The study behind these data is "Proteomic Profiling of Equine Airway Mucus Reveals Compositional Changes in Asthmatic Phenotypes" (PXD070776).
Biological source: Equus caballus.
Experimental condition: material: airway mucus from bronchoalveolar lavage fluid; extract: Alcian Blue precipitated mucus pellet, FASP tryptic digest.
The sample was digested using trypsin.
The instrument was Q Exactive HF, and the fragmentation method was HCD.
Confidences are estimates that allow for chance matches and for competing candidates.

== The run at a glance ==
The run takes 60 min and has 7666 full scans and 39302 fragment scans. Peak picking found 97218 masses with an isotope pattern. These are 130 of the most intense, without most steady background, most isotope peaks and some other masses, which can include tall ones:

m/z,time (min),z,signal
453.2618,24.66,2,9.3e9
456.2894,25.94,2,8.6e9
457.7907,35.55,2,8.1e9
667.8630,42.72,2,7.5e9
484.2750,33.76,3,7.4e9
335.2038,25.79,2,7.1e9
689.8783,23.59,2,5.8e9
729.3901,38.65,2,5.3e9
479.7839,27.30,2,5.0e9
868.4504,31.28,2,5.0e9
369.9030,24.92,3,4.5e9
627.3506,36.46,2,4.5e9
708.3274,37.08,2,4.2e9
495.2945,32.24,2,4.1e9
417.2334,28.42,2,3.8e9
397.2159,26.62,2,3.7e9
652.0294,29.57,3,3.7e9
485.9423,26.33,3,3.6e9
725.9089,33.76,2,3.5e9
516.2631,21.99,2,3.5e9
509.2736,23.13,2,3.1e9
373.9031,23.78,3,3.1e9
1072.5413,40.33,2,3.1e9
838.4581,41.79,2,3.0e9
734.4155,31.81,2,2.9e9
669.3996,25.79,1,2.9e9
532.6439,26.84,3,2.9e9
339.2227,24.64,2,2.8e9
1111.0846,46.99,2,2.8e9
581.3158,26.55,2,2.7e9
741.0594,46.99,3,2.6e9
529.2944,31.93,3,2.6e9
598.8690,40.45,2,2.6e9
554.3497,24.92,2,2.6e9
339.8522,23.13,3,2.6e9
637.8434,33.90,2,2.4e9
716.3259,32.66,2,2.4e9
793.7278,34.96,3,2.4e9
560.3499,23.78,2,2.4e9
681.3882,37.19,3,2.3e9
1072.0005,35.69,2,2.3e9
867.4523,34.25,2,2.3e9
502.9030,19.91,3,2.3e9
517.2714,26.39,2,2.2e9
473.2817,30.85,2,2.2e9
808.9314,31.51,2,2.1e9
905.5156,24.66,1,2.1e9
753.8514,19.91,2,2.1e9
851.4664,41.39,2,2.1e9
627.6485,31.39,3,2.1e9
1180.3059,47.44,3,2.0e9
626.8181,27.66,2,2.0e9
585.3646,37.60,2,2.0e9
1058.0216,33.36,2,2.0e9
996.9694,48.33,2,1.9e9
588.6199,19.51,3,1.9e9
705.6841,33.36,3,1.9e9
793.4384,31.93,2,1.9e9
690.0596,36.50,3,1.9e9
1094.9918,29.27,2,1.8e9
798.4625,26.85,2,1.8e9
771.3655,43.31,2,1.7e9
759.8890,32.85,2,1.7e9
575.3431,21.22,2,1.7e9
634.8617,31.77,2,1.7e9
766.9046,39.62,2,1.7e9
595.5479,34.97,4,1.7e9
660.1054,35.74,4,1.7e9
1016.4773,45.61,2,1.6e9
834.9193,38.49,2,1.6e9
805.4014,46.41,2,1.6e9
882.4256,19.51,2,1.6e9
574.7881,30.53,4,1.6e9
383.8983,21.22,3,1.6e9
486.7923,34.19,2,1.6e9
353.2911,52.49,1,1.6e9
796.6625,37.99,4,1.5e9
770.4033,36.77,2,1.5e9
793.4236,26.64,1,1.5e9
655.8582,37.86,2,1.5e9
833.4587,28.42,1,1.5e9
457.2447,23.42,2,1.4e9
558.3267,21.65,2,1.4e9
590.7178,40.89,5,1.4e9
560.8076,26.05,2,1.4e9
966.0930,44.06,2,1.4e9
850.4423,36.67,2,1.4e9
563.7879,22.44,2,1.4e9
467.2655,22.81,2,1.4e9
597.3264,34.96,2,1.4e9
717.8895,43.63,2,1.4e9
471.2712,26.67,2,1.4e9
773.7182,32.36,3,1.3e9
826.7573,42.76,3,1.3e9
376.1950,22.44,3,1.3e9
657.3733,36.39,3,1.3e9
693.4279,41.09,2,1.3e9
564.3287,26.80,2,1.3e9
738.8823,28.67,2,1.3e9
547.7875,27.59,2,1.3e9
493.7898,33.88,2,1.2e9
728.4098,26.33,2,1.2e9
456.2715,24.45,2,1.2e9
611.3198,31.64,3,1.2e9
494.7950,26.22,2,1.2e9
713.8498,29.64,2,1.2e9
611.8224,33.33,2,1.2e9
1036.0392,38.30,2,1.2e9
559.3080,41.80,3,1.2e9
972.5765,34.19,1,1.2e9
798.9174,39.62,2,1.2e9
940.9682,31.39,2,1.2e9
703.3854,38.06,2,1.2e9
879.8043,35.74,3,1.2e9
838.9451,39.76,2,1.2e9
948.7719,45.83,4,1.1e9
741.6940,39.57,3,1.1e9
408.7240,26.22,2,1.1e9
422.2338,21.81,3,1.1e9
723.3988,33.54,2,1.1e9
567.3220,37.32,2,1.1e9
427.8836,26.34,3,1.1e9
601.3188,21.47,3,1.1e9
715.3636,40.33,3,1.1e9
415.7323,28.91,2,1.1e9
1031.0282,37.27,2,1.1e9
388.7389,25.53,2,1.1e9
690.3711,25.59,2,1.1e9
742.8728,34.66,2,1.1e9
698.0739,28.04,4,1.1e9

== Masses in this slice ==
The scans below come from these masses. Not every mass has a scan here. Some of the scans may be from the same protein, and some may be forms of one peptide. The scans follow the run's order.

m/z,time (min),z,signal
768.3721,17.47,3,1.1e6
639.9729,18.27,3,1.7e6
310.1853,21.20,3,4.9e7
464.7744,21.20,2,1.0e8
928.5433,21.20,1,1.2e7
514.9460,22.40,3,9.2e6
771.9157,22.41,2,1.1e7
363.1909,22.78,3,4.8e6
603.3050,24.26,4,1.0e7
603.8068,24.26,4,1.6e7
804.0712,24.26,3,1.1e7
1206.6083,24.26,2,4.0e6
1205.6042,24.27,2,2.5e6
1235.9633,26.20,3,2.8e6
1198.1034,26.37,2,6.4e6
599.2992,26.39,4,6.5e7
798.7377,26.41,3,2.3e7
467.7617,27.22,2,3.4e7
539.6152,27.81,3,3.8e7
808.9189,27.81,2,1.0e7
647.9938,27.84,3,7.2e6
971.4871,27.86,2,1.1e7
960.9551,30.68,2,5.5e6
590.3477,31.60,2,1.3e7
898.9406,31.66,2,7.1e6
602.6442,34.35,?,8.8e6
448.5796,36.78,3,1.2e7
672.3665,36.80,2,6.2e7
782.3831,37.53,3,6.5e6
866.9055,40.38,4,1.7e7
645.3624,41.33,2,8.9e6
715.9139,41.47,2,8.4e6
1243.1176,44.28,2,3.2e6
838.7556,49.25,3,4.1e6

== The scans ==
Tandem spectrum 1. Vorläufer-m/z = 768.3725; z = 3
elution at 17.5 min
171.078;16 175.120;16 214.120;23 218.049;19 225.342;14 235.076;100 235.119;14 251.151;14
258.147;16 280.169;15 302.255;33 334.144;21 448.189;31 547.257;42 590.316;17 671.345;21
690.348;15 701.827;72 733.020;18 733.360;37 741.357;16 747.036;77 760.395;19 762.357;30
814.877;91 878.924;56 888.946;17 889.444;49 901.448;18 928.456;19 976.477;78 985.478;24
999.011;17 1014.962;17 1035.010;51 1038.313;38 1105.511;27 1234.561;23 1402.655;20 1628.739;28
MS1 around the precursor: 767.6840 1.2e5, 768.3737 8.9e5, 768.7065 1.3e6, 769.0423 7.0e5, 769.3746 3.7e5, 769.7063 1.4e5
Peaks accounted for:
m/z 760.395: y6
m/z 889.444: y7
m/z 976.477: y8
m/z 1105.511: y9
m/z 1234.561: y10
m/z 1402.655: y12
m/z 701.827: y12^2
m/z 1628.739: y14
m/z 814.877: y14^2
m/z 878.924: y15^2
m/z 928.456: y16^2
m/z 985.478: y17^2
m/z 1035.010: y18^2
m/z 690.348: y18^3
m/z 235.076: b2
m/z 334.144: b3
m/z 448.189: b4
m/z 547.257: b5
m/z 901.448: b8
m/z 1014.962: b18^2
m/z 258.147: y2-NH3
m/z 171.078: b2-CH4SO
m/z 747.036: precursor-CH4SO^3
m/z 762.357: precursor-H2O^3
m/z 214.120: int(VN)
Best match: SM(ox)VNVKPEPAEESEEAREQK
Conf.: 99%
From: Hsp90 co-chaperone Cdc37 (CDC37, A0A9L0S7L3)

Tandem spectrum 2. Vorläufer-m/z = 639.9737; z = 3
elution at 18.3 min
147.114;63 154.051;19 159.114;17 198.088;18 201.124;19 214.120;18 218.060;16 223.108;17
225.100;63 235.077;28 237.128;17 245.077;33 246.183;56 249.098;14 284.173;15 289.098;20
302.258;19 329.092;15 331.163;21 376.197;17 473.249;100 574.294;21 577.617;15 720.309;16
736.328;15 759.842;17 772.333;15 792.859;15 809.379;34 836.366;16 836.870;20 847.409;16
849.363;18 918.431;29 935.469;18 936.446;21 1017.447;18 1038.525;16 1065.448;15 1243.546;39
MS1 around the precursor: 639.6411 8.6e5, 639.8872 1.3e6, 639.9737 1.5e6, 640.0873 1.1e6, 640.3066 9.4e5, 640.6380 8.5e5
Compared with scan 1, this peptide measures about 385.20 Da lighter. Recurring here: that scan's b2. Shifted by that mass: scan 1's y9 to 720.309 (y6 here), y10 to 849.363 (y7 here), y12 to 1017.447 (y9 here), y14 to 1243.546 (y11 here).
Peaks accounted for:
m/z 720.309: y6
m/z 849.363: y7
m/z 1017.447: y9
m/z 1243.546: y11
m/z 235.077: b2
m/z 836.870: b15^2
Best match: SM(ox)VNVKPEPAEESEEAR
Conf.: 90%
From: Hsp90 co-chaperone Cdc37 (CDC37, A0A9L0S7L3)

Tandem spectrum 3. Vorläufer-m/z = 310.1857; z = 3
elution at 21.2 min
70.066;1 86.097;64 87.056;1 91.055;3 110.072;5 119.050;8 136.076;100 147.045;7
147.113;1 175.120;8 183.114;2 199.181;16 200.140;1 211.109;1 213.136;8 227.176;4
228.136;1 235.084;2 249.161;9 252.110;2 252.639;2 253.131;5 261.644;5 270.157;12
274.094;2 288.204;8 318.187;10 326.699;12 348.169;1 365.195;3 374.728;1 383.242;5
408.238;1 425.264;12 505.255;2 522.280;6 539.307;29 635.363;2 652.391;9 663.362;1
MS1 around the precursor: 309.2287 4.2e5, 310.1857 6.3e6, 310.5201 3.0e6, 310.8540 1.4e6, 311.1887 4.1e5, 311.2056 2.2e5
Peaks accounted for:
m/z 175.120: y1
m/z 288.204: y2
m/z 425.264: y3
m/z 213.136: y3^2
m/z 539.307: y4
m/z 270.157: y4^2
m/z 652.391: y5
m/z 326.699: y5^2
m/z 383.242: y6^2
m/z 408.238: y3-NH3
m/z 522.280: y4-NH3
m/z 261.644: y4-NH3^2
m/z 635.363: y5-NH3
m/z 318.187: y5-NH3^2
m/z 374.728: y6-NH3^2
m/z 249.161: a2
m/z 199.181: int(LL-CO)
m/z 200.140: int(LN-CO)
m/z 227.176: int(LL)
m/z 228.136: int(LN)
m/z 252.110: int(NH)
m/z 365.195: int(LNH)
m/z 86.097: imm. L/I
m/z 87.056: imm. N
m/z 110.072: imm. H
m/z 136.076: imm. Y
Best match: YLLNHIR
Conf.: 99%
From: UPAR/Ly6 domain-containing protein (F7C456)

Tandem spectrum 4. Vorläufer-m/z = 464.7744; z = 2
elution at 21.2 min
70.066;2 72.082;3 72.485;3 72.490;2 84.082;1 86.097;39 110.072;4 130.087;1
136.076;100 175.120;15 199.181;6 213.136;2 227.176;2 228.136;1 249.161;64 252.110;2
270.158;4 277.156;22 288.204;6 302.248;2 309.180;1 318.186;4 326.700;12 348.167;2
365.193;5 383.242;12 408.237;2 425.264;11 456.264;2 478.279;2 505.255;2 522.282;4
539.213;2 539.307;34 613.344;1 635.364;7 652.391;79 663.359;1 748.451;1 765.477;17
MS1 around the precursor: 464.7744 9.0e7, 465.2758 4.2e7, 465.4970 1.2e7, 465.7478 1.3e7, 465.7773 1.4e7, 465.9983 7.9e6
Same neutral mass as scan 3, at another charge and at about the same time. Recurring here: scan 3's y1, y2, y3, y4, y4^2, y5, y5^2 and y6^2.
Peaks accounted for:
m/z 175.120: y1
m/z 288.204: y2
m/z 425.264: y3
m/z 539.307: y4
m/z 270.158: y4^2
m/z 652.391: y5
m/z 326.700: y5^2
m/z 765.477: y6
m/z 383.242: y6^2
m/z 277.156: b2
m/z 408.237: y3-NH3
m/z 522.282: y4-NH3
m/z 635.364: y5-NH3
m/z 318.186: y5-NH3^2
m/z 748.451: y6-NH3
m/z 249.161: a2
m/z 456.264: precursor-NH3^2
m/z 199.181: int(LL-CO)
m/z 227.176: int(LL)
m/z 228.136: int(LN)
m/z 252.110: int(NH)
m/z 365.193: int(LNH)
m/z 478.279: int(LLNH)
m/z 86.097: imm. L/I
m/z 110.072: imm. H
m/z 136.076: imm. Y
Best match: YLLNHIR
Conf.: 99%
From: UPAR/Ly6 domain-containing protein (F7C456)

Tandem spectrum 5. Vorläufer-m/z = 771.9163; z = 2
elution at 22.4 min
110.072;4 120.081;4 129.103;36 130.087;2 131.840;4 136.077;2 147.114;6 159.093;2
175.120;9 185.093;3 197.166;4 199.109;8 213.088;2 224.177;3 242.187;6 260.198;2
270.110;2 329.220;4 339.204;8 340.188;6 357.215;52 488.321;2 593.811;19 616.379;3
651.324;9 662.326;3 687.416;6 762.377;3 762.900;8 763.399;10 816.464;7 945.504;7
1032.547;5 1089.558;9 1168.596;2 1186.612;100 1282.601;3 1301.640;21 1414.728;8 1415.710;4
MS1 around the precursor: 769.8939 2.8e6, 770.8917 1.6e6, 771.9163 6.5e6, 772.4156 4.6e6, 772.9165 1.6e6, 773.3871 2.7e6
Peaks accounted for:
m/z 175.120: y1
m/z 488.321: y4
m/z 616.379: y5
m/z 687.416: y6
m/z 816.464: y7
m/z 945.504: y8
m/z 1032.547: y9
m/z 1089.558: y10
m/z 1186.612: y11
m/z 593.811: y11^2
m/z 1301.640: y12
m/z 651.324: y12^2
m/z 1414.728: y13
m/z 242.187: b2
m/z 357.215: b3
m/z 1168.596: y11-H2O
m/z 224.177: b2-H2O
m/z 339.204: b3-H2O
m/z 340.188: b3-NH3
m/z 329.220: a3
m/z 763.399: precursor-NH3^2
m/z 185.093: int(DP-CO)
m/z 213.088: int(DP)
m/z 270.110: int(DPG)
Best match: KLDPGSEEAQTLVR
Conf.: 99%
From: Elongation factor 1-gamma (EEF1G, A2Q127)

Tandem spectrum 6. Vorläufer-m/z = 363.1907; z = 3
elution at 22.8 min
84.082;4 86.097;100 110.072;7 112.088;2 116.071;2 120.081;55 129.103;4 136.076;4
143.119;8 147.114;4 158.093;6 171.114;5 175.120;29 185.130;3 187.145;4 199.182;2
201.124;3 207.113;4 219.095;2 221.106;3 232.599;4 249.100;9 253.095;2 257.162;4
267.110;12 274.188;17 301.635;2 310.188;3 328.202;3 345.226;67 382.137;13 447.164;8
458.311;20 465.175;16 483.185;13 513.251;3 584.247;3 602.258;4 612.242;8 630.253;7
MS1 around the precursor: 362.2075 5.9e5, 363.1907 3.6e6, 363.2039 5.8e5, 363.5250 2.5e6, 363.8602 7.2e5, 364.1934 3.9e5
Peaks accounted for:
m/z 175.120: y1
m/z 274.188: y2
m/z 345.226: y3
m/z 458.311: y4
m/z 267.110: b2
m/z 382.137: b3
m/z 483.185: b4
m/z 630.253: b5
m/z 158.093: y1-NH3
m/z 257.162: y2-NH3
m/z 328.202: y3-NH3
m/z 249.100: b2-H2O
m/z 465.175: b4-H2O
m/z 612.242: b5-H2O
m/z 602.258: a5
m/z 143.119: int(AV-CO)
m/z 171.114: int(AV)
m/z 185.130: int(LA)
m/z 253.095: int(HD)
m/z 86.097: imm. L/I
m/z 110.072: imm. H
m/z 112.088: imm. R-NH3
m/z 120.081: imm. F
Best match: EHDTFLAVR
Conf.: 99%
From: Lectin, mannose binding 2 (LMAN2, F6Q8G7)

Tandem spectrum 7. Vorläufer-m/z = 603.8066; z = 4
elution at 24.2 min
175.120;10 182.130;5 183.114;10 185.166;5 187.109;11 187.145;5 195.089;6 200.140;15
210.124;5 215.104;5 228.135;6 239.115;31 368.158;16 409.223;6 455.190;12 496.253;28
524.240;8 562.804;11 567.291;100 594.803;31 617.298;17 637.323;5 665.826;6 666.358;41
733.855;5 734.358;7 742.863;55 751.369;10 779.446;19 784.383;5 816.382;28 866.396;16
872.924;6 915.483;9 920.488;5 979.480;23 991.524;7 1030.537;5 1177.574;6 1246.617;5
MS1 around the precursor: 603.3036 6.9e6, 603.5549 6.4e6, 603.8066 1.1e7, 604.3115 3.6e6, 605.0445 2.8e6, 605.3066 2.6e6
Peaks accounted for:
m/z 175.120: y1
m/z 409.223: y3
m/z 496.253: y4
m/z 567.291: y5
m/z 666.358: y6
m/z 779.446: y7
m/z 239.115: b2
m/z 368.158: b3
m/z 455.190: b4
m/z 617.298: b12^2
m/z 665.826: b13^2
m/z 742.863: b15^2
m/z 816.382: b16^2
m/z 872.924: b17^2
m/z 733.855: b15-H2O^2
m/z 734.358: b15-H2O^2 13C
Best match: THESPTVTVHSGPPGM(ox)LVASYAR selected as M+2
Conf.: 70%
Next best: THESPTVTVHSGPP(ox)GMLVASYAR selected as M+2 (confidence 25%)
Positional isomers that this scan does not fully resolve.
From: UPAR/Ly6 domain-containing protein (F7C456)

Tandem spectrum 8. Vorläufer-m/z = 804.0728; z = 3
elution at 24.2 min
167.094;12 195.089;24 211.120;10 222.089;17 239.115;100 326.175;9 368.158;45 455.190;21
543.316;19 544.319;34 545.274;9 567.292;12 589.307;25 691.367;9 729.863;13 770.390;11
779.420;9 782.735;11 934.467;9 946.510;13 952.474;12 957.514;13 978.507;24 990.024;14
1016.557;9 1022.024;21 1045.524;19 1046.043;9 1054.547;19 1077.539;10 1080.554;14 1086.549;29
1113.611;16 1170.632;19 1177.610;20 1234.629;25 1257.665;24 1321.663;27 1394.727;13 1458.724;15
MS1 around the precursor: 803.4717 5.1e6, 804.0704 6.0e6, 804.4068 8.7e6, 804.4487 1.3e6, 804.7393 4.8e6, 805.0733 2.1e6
Peaks accounted for:
m/z 567.292: y5
m/z 1080.554: y10
m/z 1177.610: y11
m/z 589.307: y11^2
m/z 1234.629: y12
m/z 1321.663: y13
m/z 1458.724: y14
m/z 729.863: y14^2
m/z 978.507: y19^2
m/z 1022.024: y20^2
m/z 1086.549: y21^2
m/z 239.115: b2
m/z 368.158: b3
m/z 455.190: b4
m/z 952.474: b9
m/z 545.274: b10^2
m/z 1016.557: y10-CH4SO
m/z 1113.611: y11-CH4SO
m/z 1170.632: y12-CH4SO
m/z 1257.665: y13-CH4SO
m/z 1394.727: y14-CH4SO
m/z 770.390: y15-H2O^2
m/z 946.510: y19-CH4SO^2
m/z 990.024: y20-CH4SO^2
m/z 1054.547: y21-CH4SO^2
m/z 1077.539: y21-H2O^2
m/z 934.467: b9-H2O
m/z 211.120: a2
m/z 782.735: precursor-CH4SO^3
Best match: THESPTVTVHSGPPGM(ox)LVASYAR
Conf.: 90%
From: UPAR/Ly6 domain-containing protein (F7C456)

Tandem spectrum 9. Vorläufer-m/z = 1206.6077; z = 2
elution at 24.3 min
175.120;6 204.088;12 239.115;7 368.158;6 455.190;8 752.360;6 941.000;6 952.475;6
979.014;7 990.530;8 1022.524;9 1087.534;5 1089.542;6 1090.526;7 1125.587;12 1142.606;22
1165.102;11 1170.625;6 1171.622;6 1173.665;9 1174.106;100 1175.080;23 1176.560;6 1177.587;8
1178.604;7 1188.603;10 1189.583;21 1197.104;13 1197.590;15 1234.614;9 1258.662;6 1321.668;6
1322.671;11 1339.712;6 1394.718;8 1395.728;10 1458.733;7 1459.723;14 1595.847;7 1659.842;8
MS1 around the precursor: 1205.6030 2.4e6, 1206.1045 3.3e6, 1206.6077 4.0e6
Peaks accounted for:
m/z 175.120: y1
m/z 1177.587: y11
m/z 1234.614: y12
m/z 1321.668: y13
m/z 1458.733: y14
m/z 239.115: b2
m/z 368.158: b3
m/z 455.190: b4
m/z 752.360: b7
m/z 952.475: b9
m/z 1089.542: b10
m/z 1176.560: b11
m/z 1197.104: precursor-NH3^2
m/z 1322.671: y13 13C
Best match: THESPTVTVHSGPP(ox)GMLVASYAR selected as M+2
Conf.: 50%
Next best: THESPTVTVHSGPPGM(ox)LVASYAR selected as M+2 (confidence 40%); none of these (confidence 10%)
Positional isomers that this scan does not fully resolve.
From: UPAR/Ly6 domain-containing protein (F7C456)

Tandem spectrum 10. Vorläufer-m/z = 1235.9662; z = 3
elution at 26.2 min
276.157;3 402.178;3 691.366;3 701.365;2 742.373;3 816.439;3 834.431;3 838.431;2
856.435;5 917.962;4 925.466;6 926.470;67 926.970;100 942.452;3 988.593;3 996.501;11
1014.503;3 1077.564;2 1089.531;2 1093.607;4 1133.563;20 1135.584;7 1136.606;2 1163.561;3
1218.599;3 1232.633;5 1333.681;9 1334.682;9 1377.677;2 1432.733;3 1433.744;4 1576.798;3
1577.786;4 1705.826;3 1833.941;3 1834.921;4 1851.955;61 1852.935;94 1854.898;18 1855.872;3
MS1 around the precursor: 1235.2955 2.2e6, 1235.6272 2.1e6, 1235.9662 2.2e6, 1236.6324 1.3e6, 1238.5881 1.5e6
Peaks accounted for: none made
Best match: unknown

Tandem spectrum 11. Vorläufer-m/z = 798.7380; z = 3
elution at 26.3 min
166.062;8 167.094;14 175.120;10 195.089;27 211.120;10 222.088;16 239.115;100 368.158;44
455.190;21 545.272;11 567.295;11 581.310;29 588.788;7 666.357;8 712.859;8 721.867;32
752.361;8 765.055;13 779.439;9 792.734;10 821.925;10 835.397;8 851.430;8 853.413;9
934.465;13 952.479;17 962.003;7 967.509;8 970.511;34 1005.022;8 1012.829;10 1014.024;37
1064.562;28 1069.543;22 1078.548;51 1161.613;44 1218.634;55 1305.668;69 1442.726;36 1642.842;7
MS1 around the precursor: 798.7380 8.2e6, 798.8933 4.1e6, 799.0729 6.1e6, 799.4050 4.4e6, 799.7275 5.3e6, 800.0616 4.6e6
Relative to scan 8, this peptide measures about 16.00 Da lighter. Shared peaks include that scan's b2, b3, b4, b9, b10^2 and y5. Moved by the same mass, divided by the ion's charge: that scan's y10 to 1064.562, y11 to 1161.613, y11^2 to 581.310, y12 to 1218.634, y13 to 1305.668.
Peaks accounted for:
m/z 175.120: y1
m/z 567.295: y5
m/z 666.357: y6
m/z 779.439: y7
m/z 967.509: y9
m/z 1064.562: y10
m/z 1161.613: y11
m/z 581.310: y11^2
m/z 1218.634: y12
m/z 1305.668: y13
m/z 1442.726: y14
m/z 721.867: y14^2
m/z 1642.842: y16
m/z 821.925: y16^2
m/z 970.511: y19^2
m/z 1014.024: y20^2
m/z 1078.548: y21^2
m/z 765.055: y22^3
m/z 239.115: b2
m/z 368.158: b3
m/z 455.190: b4
m/z 752.361: b7
m/z 853.413: b8
m/z 952.479: b9
m/z 545.272: b10^2
m/z 588.788: b11^2
m/z 712.859: y14-H2O^2
m/z 962.003: y19-NH3^2
m/z 1005.022: y20-H2O^2
m/z 1069.543: y21-H2O^2
m/z 835.397: b8-H2O
m/z 934.465: b9-H2O
m/z 211.120: a2
m/z 792.734: precursor-H2O^3
Best match: THESPTVTVHSGPPGMLVASYAR
Conf.: 99%
From: UPAR/Ly6 domain-containing protein (F7C456)

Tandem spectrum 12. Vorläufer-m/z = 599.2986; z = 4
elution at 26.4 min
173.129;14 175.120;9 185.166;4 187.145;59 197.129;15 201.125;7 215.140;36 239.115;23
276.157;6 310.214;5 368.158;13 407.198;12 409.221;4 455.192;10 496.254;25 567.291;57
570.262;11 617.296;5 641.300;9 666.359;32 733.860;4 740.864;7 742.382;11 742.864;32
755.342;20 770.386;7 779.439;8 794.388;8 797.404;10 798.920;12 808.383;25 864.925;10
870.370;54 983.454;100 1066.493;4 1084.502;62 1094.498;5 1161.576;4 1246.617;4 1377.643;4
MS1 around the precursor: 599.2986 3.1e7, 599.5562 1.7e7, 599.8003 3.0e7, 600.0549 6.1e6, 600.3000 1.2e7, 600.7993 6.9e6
Same neutral mass as scan 11, in a different charge state and at about the same time. The peaks in common include that scan's b2, b3, b4, y1, y5, y6 and y7.
Peaks accounted for:
m/z 175.120: y1
m/z 409.221: y3
m/z 496.254: y4
m/z 567.291: y5
m/z 666.359: y6
m/z 779.439: y7
m/z 239.115: b2
m/z 368.158: b3
m/z 455.192: b4
m/z 617.296: b12^2
m/z 742.864: b15^2
m/z 808.383: b16^2
m/z 864.925: b17^2
m/z 733.860: b15-H2O^2
Best match: THESPTVTVHSGPPGMLVASYAR
Conf.: 90%
From: UPAR/Ly6 domain-containing protein (F7C456)

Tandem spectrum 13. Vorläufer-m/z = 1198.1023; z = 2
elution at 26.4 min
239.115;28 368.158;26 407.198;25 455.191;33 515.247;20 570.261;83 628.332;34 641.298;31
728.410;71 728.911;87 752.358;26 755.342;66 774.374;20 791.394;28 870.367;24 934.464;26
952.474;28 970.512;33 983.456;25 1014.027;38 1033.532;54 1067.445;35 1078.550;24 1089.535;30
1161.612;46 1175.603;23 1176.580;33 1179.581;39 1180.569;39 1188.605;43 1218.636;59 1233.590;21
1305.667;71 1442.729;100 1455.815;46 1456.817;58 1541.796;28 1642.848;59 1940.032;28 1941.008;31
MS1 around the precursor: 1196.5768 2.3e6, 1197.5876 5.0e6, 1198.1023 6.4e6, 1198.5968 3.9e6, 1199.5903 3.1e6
Peaks accounted for:
m/z 1161.612: y11
m/z 1218.636: y12
m/z 1305.667: y13
m/z 1442.729: y14
m/z 1541.796: y15
m/z 1642.848: y16
m/z 970.512: y19^2
m/z 1014.027: y20^2
m/z 1078.550: y21^2
m/z 239.115: b2
m/z 368.158: b3
m/z 455.191: b4
m/z 752.358: b7
m/z 952.474: b9
m/z 1089.535: b10
m/z 1176.580: b11
m/z 1233.590: b12
m/z 934.464: b9-H2O
m/z 1188.605: precursor-H2O^2
Best match: THESPTVTVHSGPPGMLVASYAR selected as M+1
Conf.: 90%
From: UPAR/Ly6 domain-containing protein (F7C456)

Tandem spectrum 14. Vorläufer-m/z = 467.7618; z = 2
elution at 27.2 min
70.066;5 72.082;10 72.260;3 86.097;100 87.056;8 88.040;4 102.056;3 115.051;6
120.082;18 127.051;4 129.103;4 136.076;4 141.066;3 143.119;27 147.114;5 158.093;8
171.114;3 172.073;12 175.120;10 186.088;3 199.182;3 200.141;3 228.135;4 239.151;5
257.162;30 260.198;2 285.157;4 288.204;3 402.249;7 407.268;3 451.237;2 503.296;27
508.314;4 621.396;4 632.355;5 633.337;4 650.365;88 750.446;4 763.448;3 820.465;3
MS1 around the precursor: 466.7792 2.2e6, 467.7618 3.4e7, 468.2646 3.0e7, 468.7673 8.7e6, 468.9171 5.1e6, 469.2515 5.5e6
Peaks accounted for:
m/z 175.120: y1
m/z 288.204: y2
m/z 402.249: y3
m/z 503.296: y4
m/z 650.365: y5
m/z 763.448: y6
m/z 820.465: y7
m/z 115.051: b2
m/z 172.073: b3
m/z 285.157: b4
m/z 158.093: y1-NH3
m/z 632.355: y5-H2O
m/z 633.337: y5-NH3
m/z 87.056: a2
m/z 257.162: a4
m/z 143.119: int(GI-CO)
m/z 171.114: int(GI)
m/z 200.141: int(NL-CO)
m/z 228.135: int(NL)
m/z 86.097: imm. L/I
m/z 120.082: imm. F
Best match: GGGIFTNLR
Conf.: 99%
From: a variant or close relative of UPAR/Ly6 domain-containing protein (F7C456)
Likely co-fragmented peptide: NAEITFIK, 2+, precursor 468.27. Ions: y1 147.114, b2 186.088, y2 260.198, y3 407.268, y4 508.314, y5 621.396, y6 750.446

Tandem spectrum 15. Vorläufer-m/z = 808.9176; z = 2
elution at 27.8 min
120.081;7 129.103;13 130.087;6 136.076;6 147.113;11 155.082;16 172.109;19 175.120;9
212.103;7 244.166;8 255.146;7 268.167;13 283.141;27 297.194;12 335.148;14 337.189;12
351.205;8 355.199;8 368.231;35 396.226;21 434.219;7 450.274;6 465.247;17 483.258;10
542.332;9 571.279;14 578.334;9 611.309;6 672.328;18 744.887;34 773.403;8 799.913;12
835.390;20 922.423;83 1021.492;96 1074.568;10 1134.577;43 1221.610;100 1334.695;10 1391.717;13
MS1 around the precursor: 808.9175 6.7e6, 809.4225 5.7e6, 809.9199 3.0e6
Peaks accounted for:
m/z 175.120: y1
m/z 335.148: y2
m/z 434.219: y3
m/z 571.279: y4
m/z 672.328: y5
m/z 835.390: y6
m/z 922.423: y7
m/z 1021.492: y8
m/z 1134.577: y9
m/z 1221.610: y10
m/z 611.309: y10^2
m/z 1334.695: y11
m/z 1391.717: y12
m/z 744.887: y13^2
m/z 773.403: y14^2
m/z 283.141: b4
m/z 396.226: b5
m/z 483.258: b6
m/z 465.247: b6-H2O
m/z 578.334: b7-H2O
m/z 255.146: a4
m/z 368.231: a5
m/z 799.913: precursor-H2O^2
m/z 155.082: int(GP)
m/z 212.103: int(GPG)
m/z 268.167: int(PGL)
m/z 355.199: int(PGLS)
m/z 136.076: imm. Y
Best match: AGPGLSIVSYTHVC(cam)R
Conf.: 99%
From: UPAR/Ly6 domain-containing protein (F7C456)

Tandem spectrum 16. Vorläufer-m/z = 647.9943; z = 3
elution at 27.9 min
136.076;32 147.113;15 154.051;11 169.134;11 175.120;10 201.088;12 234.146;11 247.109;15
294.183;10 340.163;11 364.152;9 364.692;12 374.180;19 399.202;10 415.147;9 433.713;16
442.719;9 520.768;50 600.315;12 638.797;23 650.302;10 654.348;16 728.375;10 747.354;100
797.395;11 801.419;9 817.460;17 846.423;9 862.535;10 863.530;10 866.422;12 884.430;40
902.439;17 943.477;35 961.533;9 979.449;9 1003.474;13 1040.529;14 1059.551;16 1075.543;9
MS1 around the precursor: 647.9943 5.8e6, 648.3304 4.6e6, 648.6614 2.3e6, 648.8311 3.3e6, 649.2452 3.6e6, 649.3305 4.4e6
Peaks accounted for:
m/z 147.113: y1
m/z 650.302: y6
m/z 747.354: y7
m/z 374.180: y7^2
m/z 846.423: y8
m/z 943.477: y9
m/z 1040.529: y10
m/z 520.768: y10^2
m/z 866.422: y16^2
m/z 600.315: b5
m/z 728.375: b6
m/z 902.439: b8
m/z 797.395: b7-H2O
m/z 884.430: b8-H2O
m/z 294.183: int(PPV)
m/z 340.163: int(PNQ)
m/z 415.147: int(PSDD)
Best match: IPNQFQSSPPVPSDDSVK
Conf.: 99%
From: Heme-binding protein 1 (HEBP1, A0A9L0RVR8)

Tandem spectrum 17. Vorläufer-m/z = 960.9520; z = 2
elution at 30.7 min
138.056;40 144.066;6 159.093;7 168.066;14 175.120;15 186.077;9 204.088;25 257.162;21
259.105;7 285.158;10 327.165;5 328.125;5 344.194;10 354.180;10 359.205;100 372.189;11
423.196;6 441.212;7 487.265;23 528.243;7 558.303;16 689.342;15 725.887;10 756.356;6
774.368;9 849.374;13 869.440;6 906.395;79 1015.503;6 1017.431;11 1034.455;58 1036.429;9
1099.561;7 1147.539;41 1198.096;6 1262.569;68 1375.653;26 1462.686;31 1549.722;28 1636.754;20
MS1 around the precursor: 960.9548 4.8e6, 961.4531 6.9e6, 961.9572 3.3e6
Peaks accounted for:
m/z 175.120: y1
m/z 359.205: y3
m/z 487.265: y4
m/z 558.303: y5
m/z 689.342: y6
m/z 849.374: y7
m/z 906.395: y8
m/z 1034.455: y9
m/z 1147.539: y10
m/z 1262.569: y11
m/z 1375.653: y12
m/z 1462.686: y13
m/z 1549.722: y14
m/z 1636.754: y15
m/z 285.158: b4
m/z 372.189: b5
m/z 774.368: b9
m/z 1015.503: b11
m/z 1017.431: y9-NH3
m/z 354.180: b5-H2O
m/z 441.212: b6-H2O
m/z 528.243: b7-H2O
m/z 756.356: b9-H2O
m/z 869.440: b10-H2O
m/z 257.162: a4
m/z 344.194: a5
Best match: GGGLSSSLDLQGC(cam)MAQPSR
Conf.: 99%
From: UPAR/Ly6 domain-containing protein (F7C456) (or a close relative)

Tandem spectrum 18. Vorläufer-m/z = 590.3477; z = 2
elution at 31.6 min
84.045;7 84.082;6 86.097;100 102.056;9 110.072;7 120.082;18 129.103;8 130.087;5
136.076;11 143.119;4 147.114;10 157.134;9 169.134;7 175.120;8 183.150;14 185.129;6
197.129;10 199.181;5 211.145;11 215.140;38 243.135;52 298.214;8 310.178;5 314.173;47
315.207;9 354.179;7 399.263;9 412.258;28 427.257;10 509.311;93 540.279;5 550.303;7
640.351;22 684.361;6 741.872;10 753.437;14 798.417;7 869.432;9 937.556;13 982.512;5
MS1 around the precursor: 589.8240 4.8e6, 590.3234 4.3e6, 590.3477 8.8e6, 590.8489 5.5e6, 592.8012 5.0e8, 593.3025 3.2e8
Peaks accounted for:
m/z 147.114: y1
m/z 315.207: y3
m/z 412.258: y4
m/z 509.311: y5
m/z 640.351: y6
m/z 753.437: y7
m/z 937.556: y9
m/z 243.135: b2
m/z 314.173: b3
m/z 427.257: b4
m/z 129.103: y1-H2O
m/z 130.087: y1-NH3
m/z 215.140: a2
m/z 399.263: a4
m/z 157.134: int(AI-CO)
m/z 185.129: int(AI)
m/z 298.214: int(AII)
m/z 84.045: imm. E-H2O
m/z 84.082: imm. K-NH3
m/z 86.097: imm. L/I
m/z 102.056: imm. E
Best match: LEAIIMPPPAK
Conf.: 99%
From: MacroH2A.1 histone (MACROH2A1, A0A3Q2HWE7)

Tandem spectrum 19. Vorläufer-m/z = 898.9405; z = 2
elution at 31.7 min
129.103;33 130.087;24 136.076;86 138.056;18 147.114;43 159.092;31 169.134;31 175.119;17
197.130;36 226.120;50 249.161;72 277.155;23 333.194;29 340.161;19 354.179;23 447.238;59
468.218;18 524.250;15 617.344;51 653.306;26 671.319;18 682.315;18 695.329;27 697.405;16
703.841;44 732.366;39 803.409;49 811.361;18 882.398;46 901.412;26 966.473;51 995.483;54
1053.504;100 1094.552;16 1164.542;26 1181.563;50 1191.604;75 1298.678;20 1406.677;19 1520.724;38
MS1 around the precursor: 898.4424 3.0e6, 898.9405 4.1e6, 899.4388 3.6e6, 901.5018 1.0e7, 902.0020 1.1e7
Peaks accounted for:
m/z 147.114: y1
m/z 333.194: y2
m/z 447.238: y3
m/z 617.344: y5
m/z 732.366: y6
m/z 803.409: y7
m/z 966.473: y8
m/z 1053.504: y9
m/z 1181.563: y10
m/z 1406.677: y12
m/z 703.841: y12^2
m/z 1520.724: y14
m/z 277.155: b2
m/z 129.103: y1-H2O
m/z 130.087: y1-NH3
m/z 1164.542: y10-NH3
m/z 695.329: y12-NH3^2
m/z 249.161: a2
m/z 226.120: int(PQ)
m/z 340.161: int(GGPQ)
m/z 354.179: int(PQQ)
m/z 136.076: imm. Y
m/z 159.092: imm. W
Best match: YLGGPQQSYADGINWK
Conf.: 99%
From: Fibrinogen C-terminal domain-containing protein (A0A3Q2HCW6)

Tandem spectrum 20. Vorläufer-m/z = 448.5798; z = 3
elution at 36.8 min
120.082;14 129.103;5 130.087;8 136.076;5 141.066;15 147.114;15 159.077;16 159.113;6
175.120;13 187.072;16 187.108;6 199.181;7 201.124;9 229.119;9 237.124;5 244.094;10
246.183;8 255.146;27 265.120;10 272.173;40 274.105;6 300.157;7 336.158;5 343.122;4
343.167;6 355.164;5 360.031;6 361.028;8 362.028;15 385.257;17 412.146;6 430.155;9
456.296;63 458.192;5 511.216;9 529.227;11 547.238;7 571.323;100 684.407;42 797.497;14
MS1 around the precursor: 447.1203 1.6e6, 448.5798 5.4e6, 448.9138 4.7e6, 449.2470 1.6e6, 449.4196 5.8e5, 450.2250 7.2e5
Peaks accounted for:
m/z 175.120: y1
m/z 272.173: y2
m/z 385.257: y3
m/z 456.296: y4
m/z 571.323: y5
m/z 684.407: y6
m/z 797.497: y7
m/z 187.072: b2
m/z 274.105: b3
m/z 547.238: b6
m/z 255.146: y2-NH3
m/z 430.155: b5-H2O
m/z 529.227: b6-H2O
m/z 159.077: a2
m/z 159.113: int(SV-CO)
m/z 187.108: int(SV)
m/z 201.124: int(LD-CO)
m/z 229.119: int(LD)
m/z 300.157: int(LDA)
Best match: ADSSSVLLDAIPR
Conf.: 99%
From: UPAR/Ly6 domain-containing protein (F7C456)

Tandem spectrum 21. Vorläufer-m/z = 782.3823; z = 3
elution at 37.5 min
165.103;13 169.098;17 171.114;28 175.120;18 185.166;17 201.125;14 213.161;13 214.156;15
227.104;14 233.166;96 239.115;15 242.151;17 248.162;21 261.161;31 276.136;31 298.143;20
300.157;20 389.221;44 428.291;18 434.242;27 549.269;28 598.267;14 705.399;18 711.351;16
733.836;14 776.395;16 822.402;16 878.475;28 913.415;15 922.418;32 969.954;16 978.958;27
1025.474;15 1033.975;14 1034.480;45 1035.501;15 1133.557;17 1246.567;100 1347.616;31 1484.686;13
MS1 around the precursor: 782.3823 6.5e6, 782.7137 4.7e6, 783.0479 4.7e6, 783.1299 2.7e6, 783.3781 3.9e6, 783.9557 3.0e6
Peaks accounted for:
m/z 248.162: y2
m/z 434.242: y3
m/z 549.269: y4
m/z 776.395: y6
m/z 1034.480: y8
m/z 1246.567: y10
m/z 1347.616: y11
m/z 1484.686: y12
m/z 922.418: y15^2
m/z 978.958: y16^2
m/z 261.161: b2
m/z 389.221: b3
m/z 733.836: y12-H2O^2
m/z 913.415: y15-H2O^2
m/z 969.954: y16-H2O^2
m/z 1033.975: y17-H2O^2
m/z 233.166: a2
m/z 214.156: int(QL-CO)
m/z 239.115: int(HT)
m/z 242.151: int(QL)
m/z 276.136: int(FQ)
Best match: LFQLMVEHTPDEENIDWTK
Conf.: 99%
From: Lectin, mannose binding 2 (LMAN2, F6Q8G7)

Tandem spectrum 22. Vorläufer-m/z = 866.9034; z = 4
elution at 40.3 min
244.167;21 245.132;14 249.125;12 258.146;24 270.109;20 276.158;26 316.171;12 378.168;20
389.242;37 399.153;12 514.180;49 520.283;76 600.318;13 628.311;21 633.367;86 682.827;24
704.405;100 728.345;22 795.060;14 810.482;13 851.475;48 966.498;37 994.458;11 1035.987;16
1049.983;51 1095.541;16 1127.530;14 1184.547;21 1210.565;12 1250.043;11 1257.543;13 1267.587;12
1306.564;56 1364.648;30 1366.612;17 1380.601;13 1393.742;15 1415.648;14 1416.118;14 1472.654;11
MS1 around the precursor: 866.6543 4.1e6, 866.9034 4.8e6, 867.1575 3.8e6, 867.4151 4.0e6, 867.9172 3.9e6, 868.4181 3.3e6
Peaks accounted for: none made
Best match: no peptide assigned

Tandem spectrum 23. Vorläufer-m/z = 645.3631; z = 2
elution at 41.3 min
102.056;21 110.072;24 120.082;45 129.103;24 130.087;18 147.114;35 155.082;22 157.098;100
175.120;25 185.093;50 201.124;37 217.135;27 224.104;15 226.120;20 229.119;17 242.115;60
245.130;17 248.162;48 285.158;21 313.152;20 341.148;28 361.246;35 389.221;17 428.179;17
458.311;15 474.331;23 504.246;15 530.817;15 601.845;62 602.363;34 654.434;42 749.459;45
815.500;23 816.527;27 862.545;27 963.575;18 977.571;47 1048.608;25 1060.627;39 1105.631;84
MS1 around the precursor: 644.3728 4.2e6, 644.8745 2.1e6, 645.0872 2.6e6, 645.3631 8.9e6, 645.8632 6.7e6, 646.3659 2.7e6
Peaks accounted for:
m/z 147.114: y1
m/z 248.162: y2
m/z 361.246: y3
m/z 474.331: y4
m/z 749.459: y6
m/z 862.545: y7
m/z 977.571: y8
m/z 1048.608: y9
m/z 1105.631: y10
m/z 601.845: y11^2
m/z 185.093: b2
m/z 242.115: b3
m/z 313.152: b4
m/z 428.179: b5
m/z 129.103: y1-H2O
m/z 130.087: y1-NH3
m/z 224.104: b3-H2O
m/z 157.098: a2
m/z 285.158: a4
m/z 155.082: int(PG)
m/z 201.124: int(DL-CO)
m/z 226.120: int(PGA)
m/z 229.119: int(DL)
m/z 341.148: int(PGAD)
m/z 389.221: int(LFQ)
m/z 504.246: int(DLFQ)
m/z 120.082: imm. F
Best match: SPGADLFQILTK
Conf.: 99%
From: Triokinase/FMN cyclase (TKFC, A0A9L0T180)

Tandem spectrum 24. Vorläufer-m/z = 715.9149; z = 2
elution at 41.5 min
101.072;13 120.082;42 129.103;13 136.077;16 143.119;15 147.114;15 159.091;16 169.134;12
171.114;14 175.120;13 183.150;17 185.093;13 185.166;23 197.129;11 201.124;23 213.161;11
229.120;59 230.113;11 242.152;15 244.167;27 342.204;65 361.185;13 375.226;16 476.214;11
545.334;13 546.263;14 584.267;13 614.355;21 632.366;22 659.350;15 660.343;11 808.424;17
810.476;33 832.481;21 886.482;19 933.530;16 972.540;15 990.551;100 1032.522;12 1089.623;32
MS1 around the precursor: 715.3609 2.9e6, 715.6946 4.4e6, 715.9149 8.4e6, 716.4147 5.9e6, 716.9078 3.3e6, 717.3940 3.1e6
Peaks accounted for:
m/z 147.114: y1
m/z 375.226: y3
m/z 545.334: y5
m/z 632.366: y6
m/z 832.481: y8
m/z 933.530: y9
m/z 990.551: y10
m/z 1089.623: y11
m/z 229.120: b2
m/z 342.204: b3
m/z 129.103: y1-H2O
m/z 614.355: y6-H2O
m/z 972.540: y10-H2O
m/z 201.124: a2
m/z 143.119: int(GI-CO)
m/z 171.114: int(GI)
m/z 185.166: int(LV-CO)
m/z 213.161: int(LV)
Best match: IDLVGTSISGILDK
Conf.: 99%
From: SH3 domain-containing kinase-binding protein 1 (SH3KBP1, A0A3Q2HH35)

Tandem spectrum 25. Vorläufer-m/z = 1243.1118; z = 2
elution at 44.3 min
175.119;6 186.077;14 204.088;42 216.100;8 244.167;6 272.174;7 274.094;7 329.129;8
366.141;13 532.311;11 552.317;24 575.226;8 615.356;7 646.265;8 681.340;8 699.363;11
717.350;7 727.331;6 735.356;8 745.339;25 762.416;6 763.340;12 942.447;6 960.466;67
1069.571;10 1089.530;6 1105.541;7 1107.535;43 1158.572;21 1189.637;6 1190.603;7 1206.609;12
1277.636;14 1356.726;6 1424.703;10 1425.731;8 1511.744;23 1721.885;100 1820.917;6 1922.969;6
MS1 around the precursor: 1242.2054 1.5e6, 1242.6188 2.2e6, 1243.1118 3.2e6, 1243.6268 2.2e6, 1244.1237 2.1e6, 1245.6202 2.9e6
Peaks accounted for:
m/z 532.311: y5
m/z 960.466: y9
m/z 1107.535: y10
m/z 1206.609: y11
m/z 1277.636: y12
m/z 1424.703: y13
m/z 1511.744: y14
m/z 1721.885: y16
m/z 1820.917: y17
m/z 763.340: b8
m/z 942.447: y9-H2O
m/z 1089.530: y10-H2O
m/z 646.265: b7-H2O
m/z 745.339: b8-H2O
m/z 735.356: a8
m/z 615.356: int(PISFAV)
Best match: GIGM(ox)GMTVPISFAVFPSEDGSLQK selected as M+1
Conf.: 45%
Next best: GIGMGM(ox)TVPISFAVFPSEDGSLQK selected as M+1 (confidence 45%)
Positional isomers that this scan does not fully resolve.
From: Heme-binding protein 1 (HEBP1, A0A9L0RVR8)

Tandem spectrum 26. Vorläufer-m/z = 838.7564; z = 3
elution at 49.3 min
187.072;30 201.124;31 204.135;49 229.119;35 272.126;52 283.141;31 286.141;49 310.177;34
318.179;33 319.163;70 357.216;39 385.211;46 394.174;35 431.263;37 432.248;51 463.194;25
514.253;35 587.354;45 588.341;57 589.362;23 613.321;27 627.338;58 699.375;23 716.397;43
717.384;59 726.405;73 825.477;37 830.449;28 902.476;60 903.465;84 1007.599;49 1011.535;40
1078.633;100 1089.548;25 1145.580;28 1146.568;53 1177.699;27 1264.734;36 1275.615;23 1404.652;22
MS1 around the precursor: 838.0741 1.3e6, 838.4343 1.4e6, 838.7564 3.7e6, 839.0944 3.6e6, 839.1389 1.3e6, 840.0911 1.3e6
Peaks accounted for:
m/z 204.135: y2
m/z 319.163: y3
m/z 432.248: y4
m/z 588.341: y6
m/z 717.384: y7
m/z 903.465: y8
m/z 1089.548: y9
m/z 1146.568: y10
m/z 1275.615: y11
m/z 1404.652: y12
m/z 272.126: b3
m/z 385.211: b4
m/z 627.338: b6
m/z 726.405: b7
m/z 825.477: b8
m/z 1011.535: b10
m/z 699.375: y7-H2O
m/z 357.216: a4
m/z 187.072: int(GE)
m/z 201.124: int(DI-CO)
m/z 229.119: int(DI)
m/z 286.141: int(GDI)
Best match: VGDIIEVVGEVEEGWWEGVLN(deam)GK
Conf.: 95%
From: SH3 domain-containing kinase-binding protein 1 (SH3KBP1, A0A3Q2HH35)

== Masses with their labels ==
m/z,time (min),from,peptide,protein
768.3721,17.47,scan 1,SM(ox)VNVKPEPAEESEEAREQK,CDC37
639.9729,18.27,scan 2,SM(ox)VNVKPEPAEESEEAR,CDC37
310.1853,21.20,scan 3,YLLNHIR,UPAR/Ly6 domain-containing protein (F7C456)
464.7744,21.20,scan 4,YLLNHIR,UPAR/Ly6 domain-containing protein (F7C456)
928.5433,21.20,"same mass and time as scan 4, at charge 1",YLLNHIR,UPAR/Ly6 domain-containing protein (F7C456)
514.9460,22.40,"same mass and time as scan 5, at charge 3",KLDPGSEEAQTLVR,EEF1G
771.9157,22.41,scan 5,KLDPGSEEAQTLVR,EEF1G
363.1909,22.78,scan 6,EHDTFLAVR,LMAN2
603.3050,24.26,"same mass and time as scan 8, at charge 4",THESPTVTVHSGPPGM(ox)LVASYAR,UPAR/Ly6 domain-containing protein (F7C456)
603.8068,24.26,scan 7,THESPTVTVHSGPPGM(ox)LVASYAR selected as M+2 (site uncertain),UPAR/Ly6 domain-containing protein (F7C456)
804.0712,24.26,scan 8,THESPTVTVHSGPPGM(ox)LVASYAR,UPAR/Ly6 domain-containing protein (F7C456)
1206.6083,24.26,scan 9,THESPTVTVHSGPP(ox)GMLVASYAR selected as M+2 (site uncertain),UPAR/Ly6 domain-containing protein (F7C456)
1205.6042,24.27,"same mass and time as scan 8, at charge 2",THESPTVTVHSGPPGM(ox)LVASYAR,UPAR/Ly6 domain-containing protein (F7C456)
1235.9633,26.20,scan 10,unknown,-
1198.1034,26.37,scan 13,THESPTVTVHSGPPGMLVASYAR selected as M+1,UPAR/Ly6 domain-containing protein (F7C456)
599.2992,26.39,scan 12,THESPTVTVHSGPPGMLVASYAR,UPAR/Ly6 domain-containing protein (F7C456)
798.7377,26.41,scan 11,THESPTVTVHSGPPGMLVASYAR,UPAR/Ly6 domain-containing protein (F7C456)
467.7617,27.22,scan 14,GGGIFTNLR,a variant or close relative of UPAR/Ly6 domain-containing protein (F7C456)
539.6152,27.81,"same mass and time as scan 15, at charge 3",AGPGLSIVSYTHVC(cam)R,UPAR/Ly6 domain-containing protein (F7C456)
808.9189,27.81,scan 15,AGPGLSIVSYTHVC(cam)R,UPAR/Ly6 domain-containing protein (F7C456)
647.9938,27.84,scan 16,IPNQFQSSPPVPSDDSVK,HEBP1
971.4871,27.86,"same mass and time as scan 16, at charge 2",IPNQFQSSPPVPSDDSVK,HEBP1
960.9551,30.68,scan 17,GGGLSSSLDLQGC(cam)MAQPSR,UPAR/Ly6 domain-containing protein (F7C456) (or a close relative)
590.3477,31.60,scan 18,LEAIIMPPPAK,MACROH2A1
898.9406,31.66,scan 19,YLGGPQQSYADGINWK,Fibrinogen C-terminal domain-containing protein (A0A3Q2HCW6)
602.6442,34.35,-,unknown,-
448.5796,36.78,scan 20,ADSSSVLLDAIPR,UPAR/Ly6 domain-containing protein (F7C456)
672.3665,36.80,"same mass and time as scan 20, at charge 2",ADSSSVLLDAIPR,UPAR/Ly6 domain-containing protein (F7C456)
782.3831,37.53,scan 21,LFQLMVEHTPDEENIDWTK,LMAN2
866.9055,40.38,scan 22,unknown,-
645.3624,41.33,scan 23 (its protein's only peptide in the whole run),SPGADLFQILTK,TKFC (rests on one peptide)
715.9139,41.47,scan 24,IDLVGTSISGILDK,SH3KBP1
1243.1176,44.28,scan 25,GIGM(ox)GMTVPISFAVFPSEDGSLQK selected as M+1 (site uncertain),HEBP1
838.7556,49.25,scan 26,VGDIIEVVGEVEEGWWEGVLN(deam)GK,SH3KBP1

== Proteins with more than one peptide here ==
- Scans 1 and 2: 2 peptides of Hsp90 co-chaperone Cdc37 (CDC37, A0A9L0S7L3). These scans cover residues 214-233 of its 464 residues.
- Scans 3, 4, 7, 8, 9, 11, 12, 13, 14, 15, 17 and 20: 6 peptides of UPAR/Ly6 domain-containing protein (F7C456) or of its close relatives.
- Scans 6 and 21: 2 peptides of Lectin, mannose binding 2 (LMAN2, F6Q8G7). These scans cover residues 219-227 and 282-300 of its 365 residues.
- Scans 16 and 25: 2 peptides of Heme-binding protein 1 (HEBP1, A0A9L0RVR8). These scans cover residues 121-144 and 152-169 of its 237 residues.
- Scans 24 and 26: 2 peptides of SH3 domain-containing kinase-binding protein 1 (SH3KBP1, A0A3Q2HH35). These scans cover residues 121-143 and 484-497 of its 711 residues.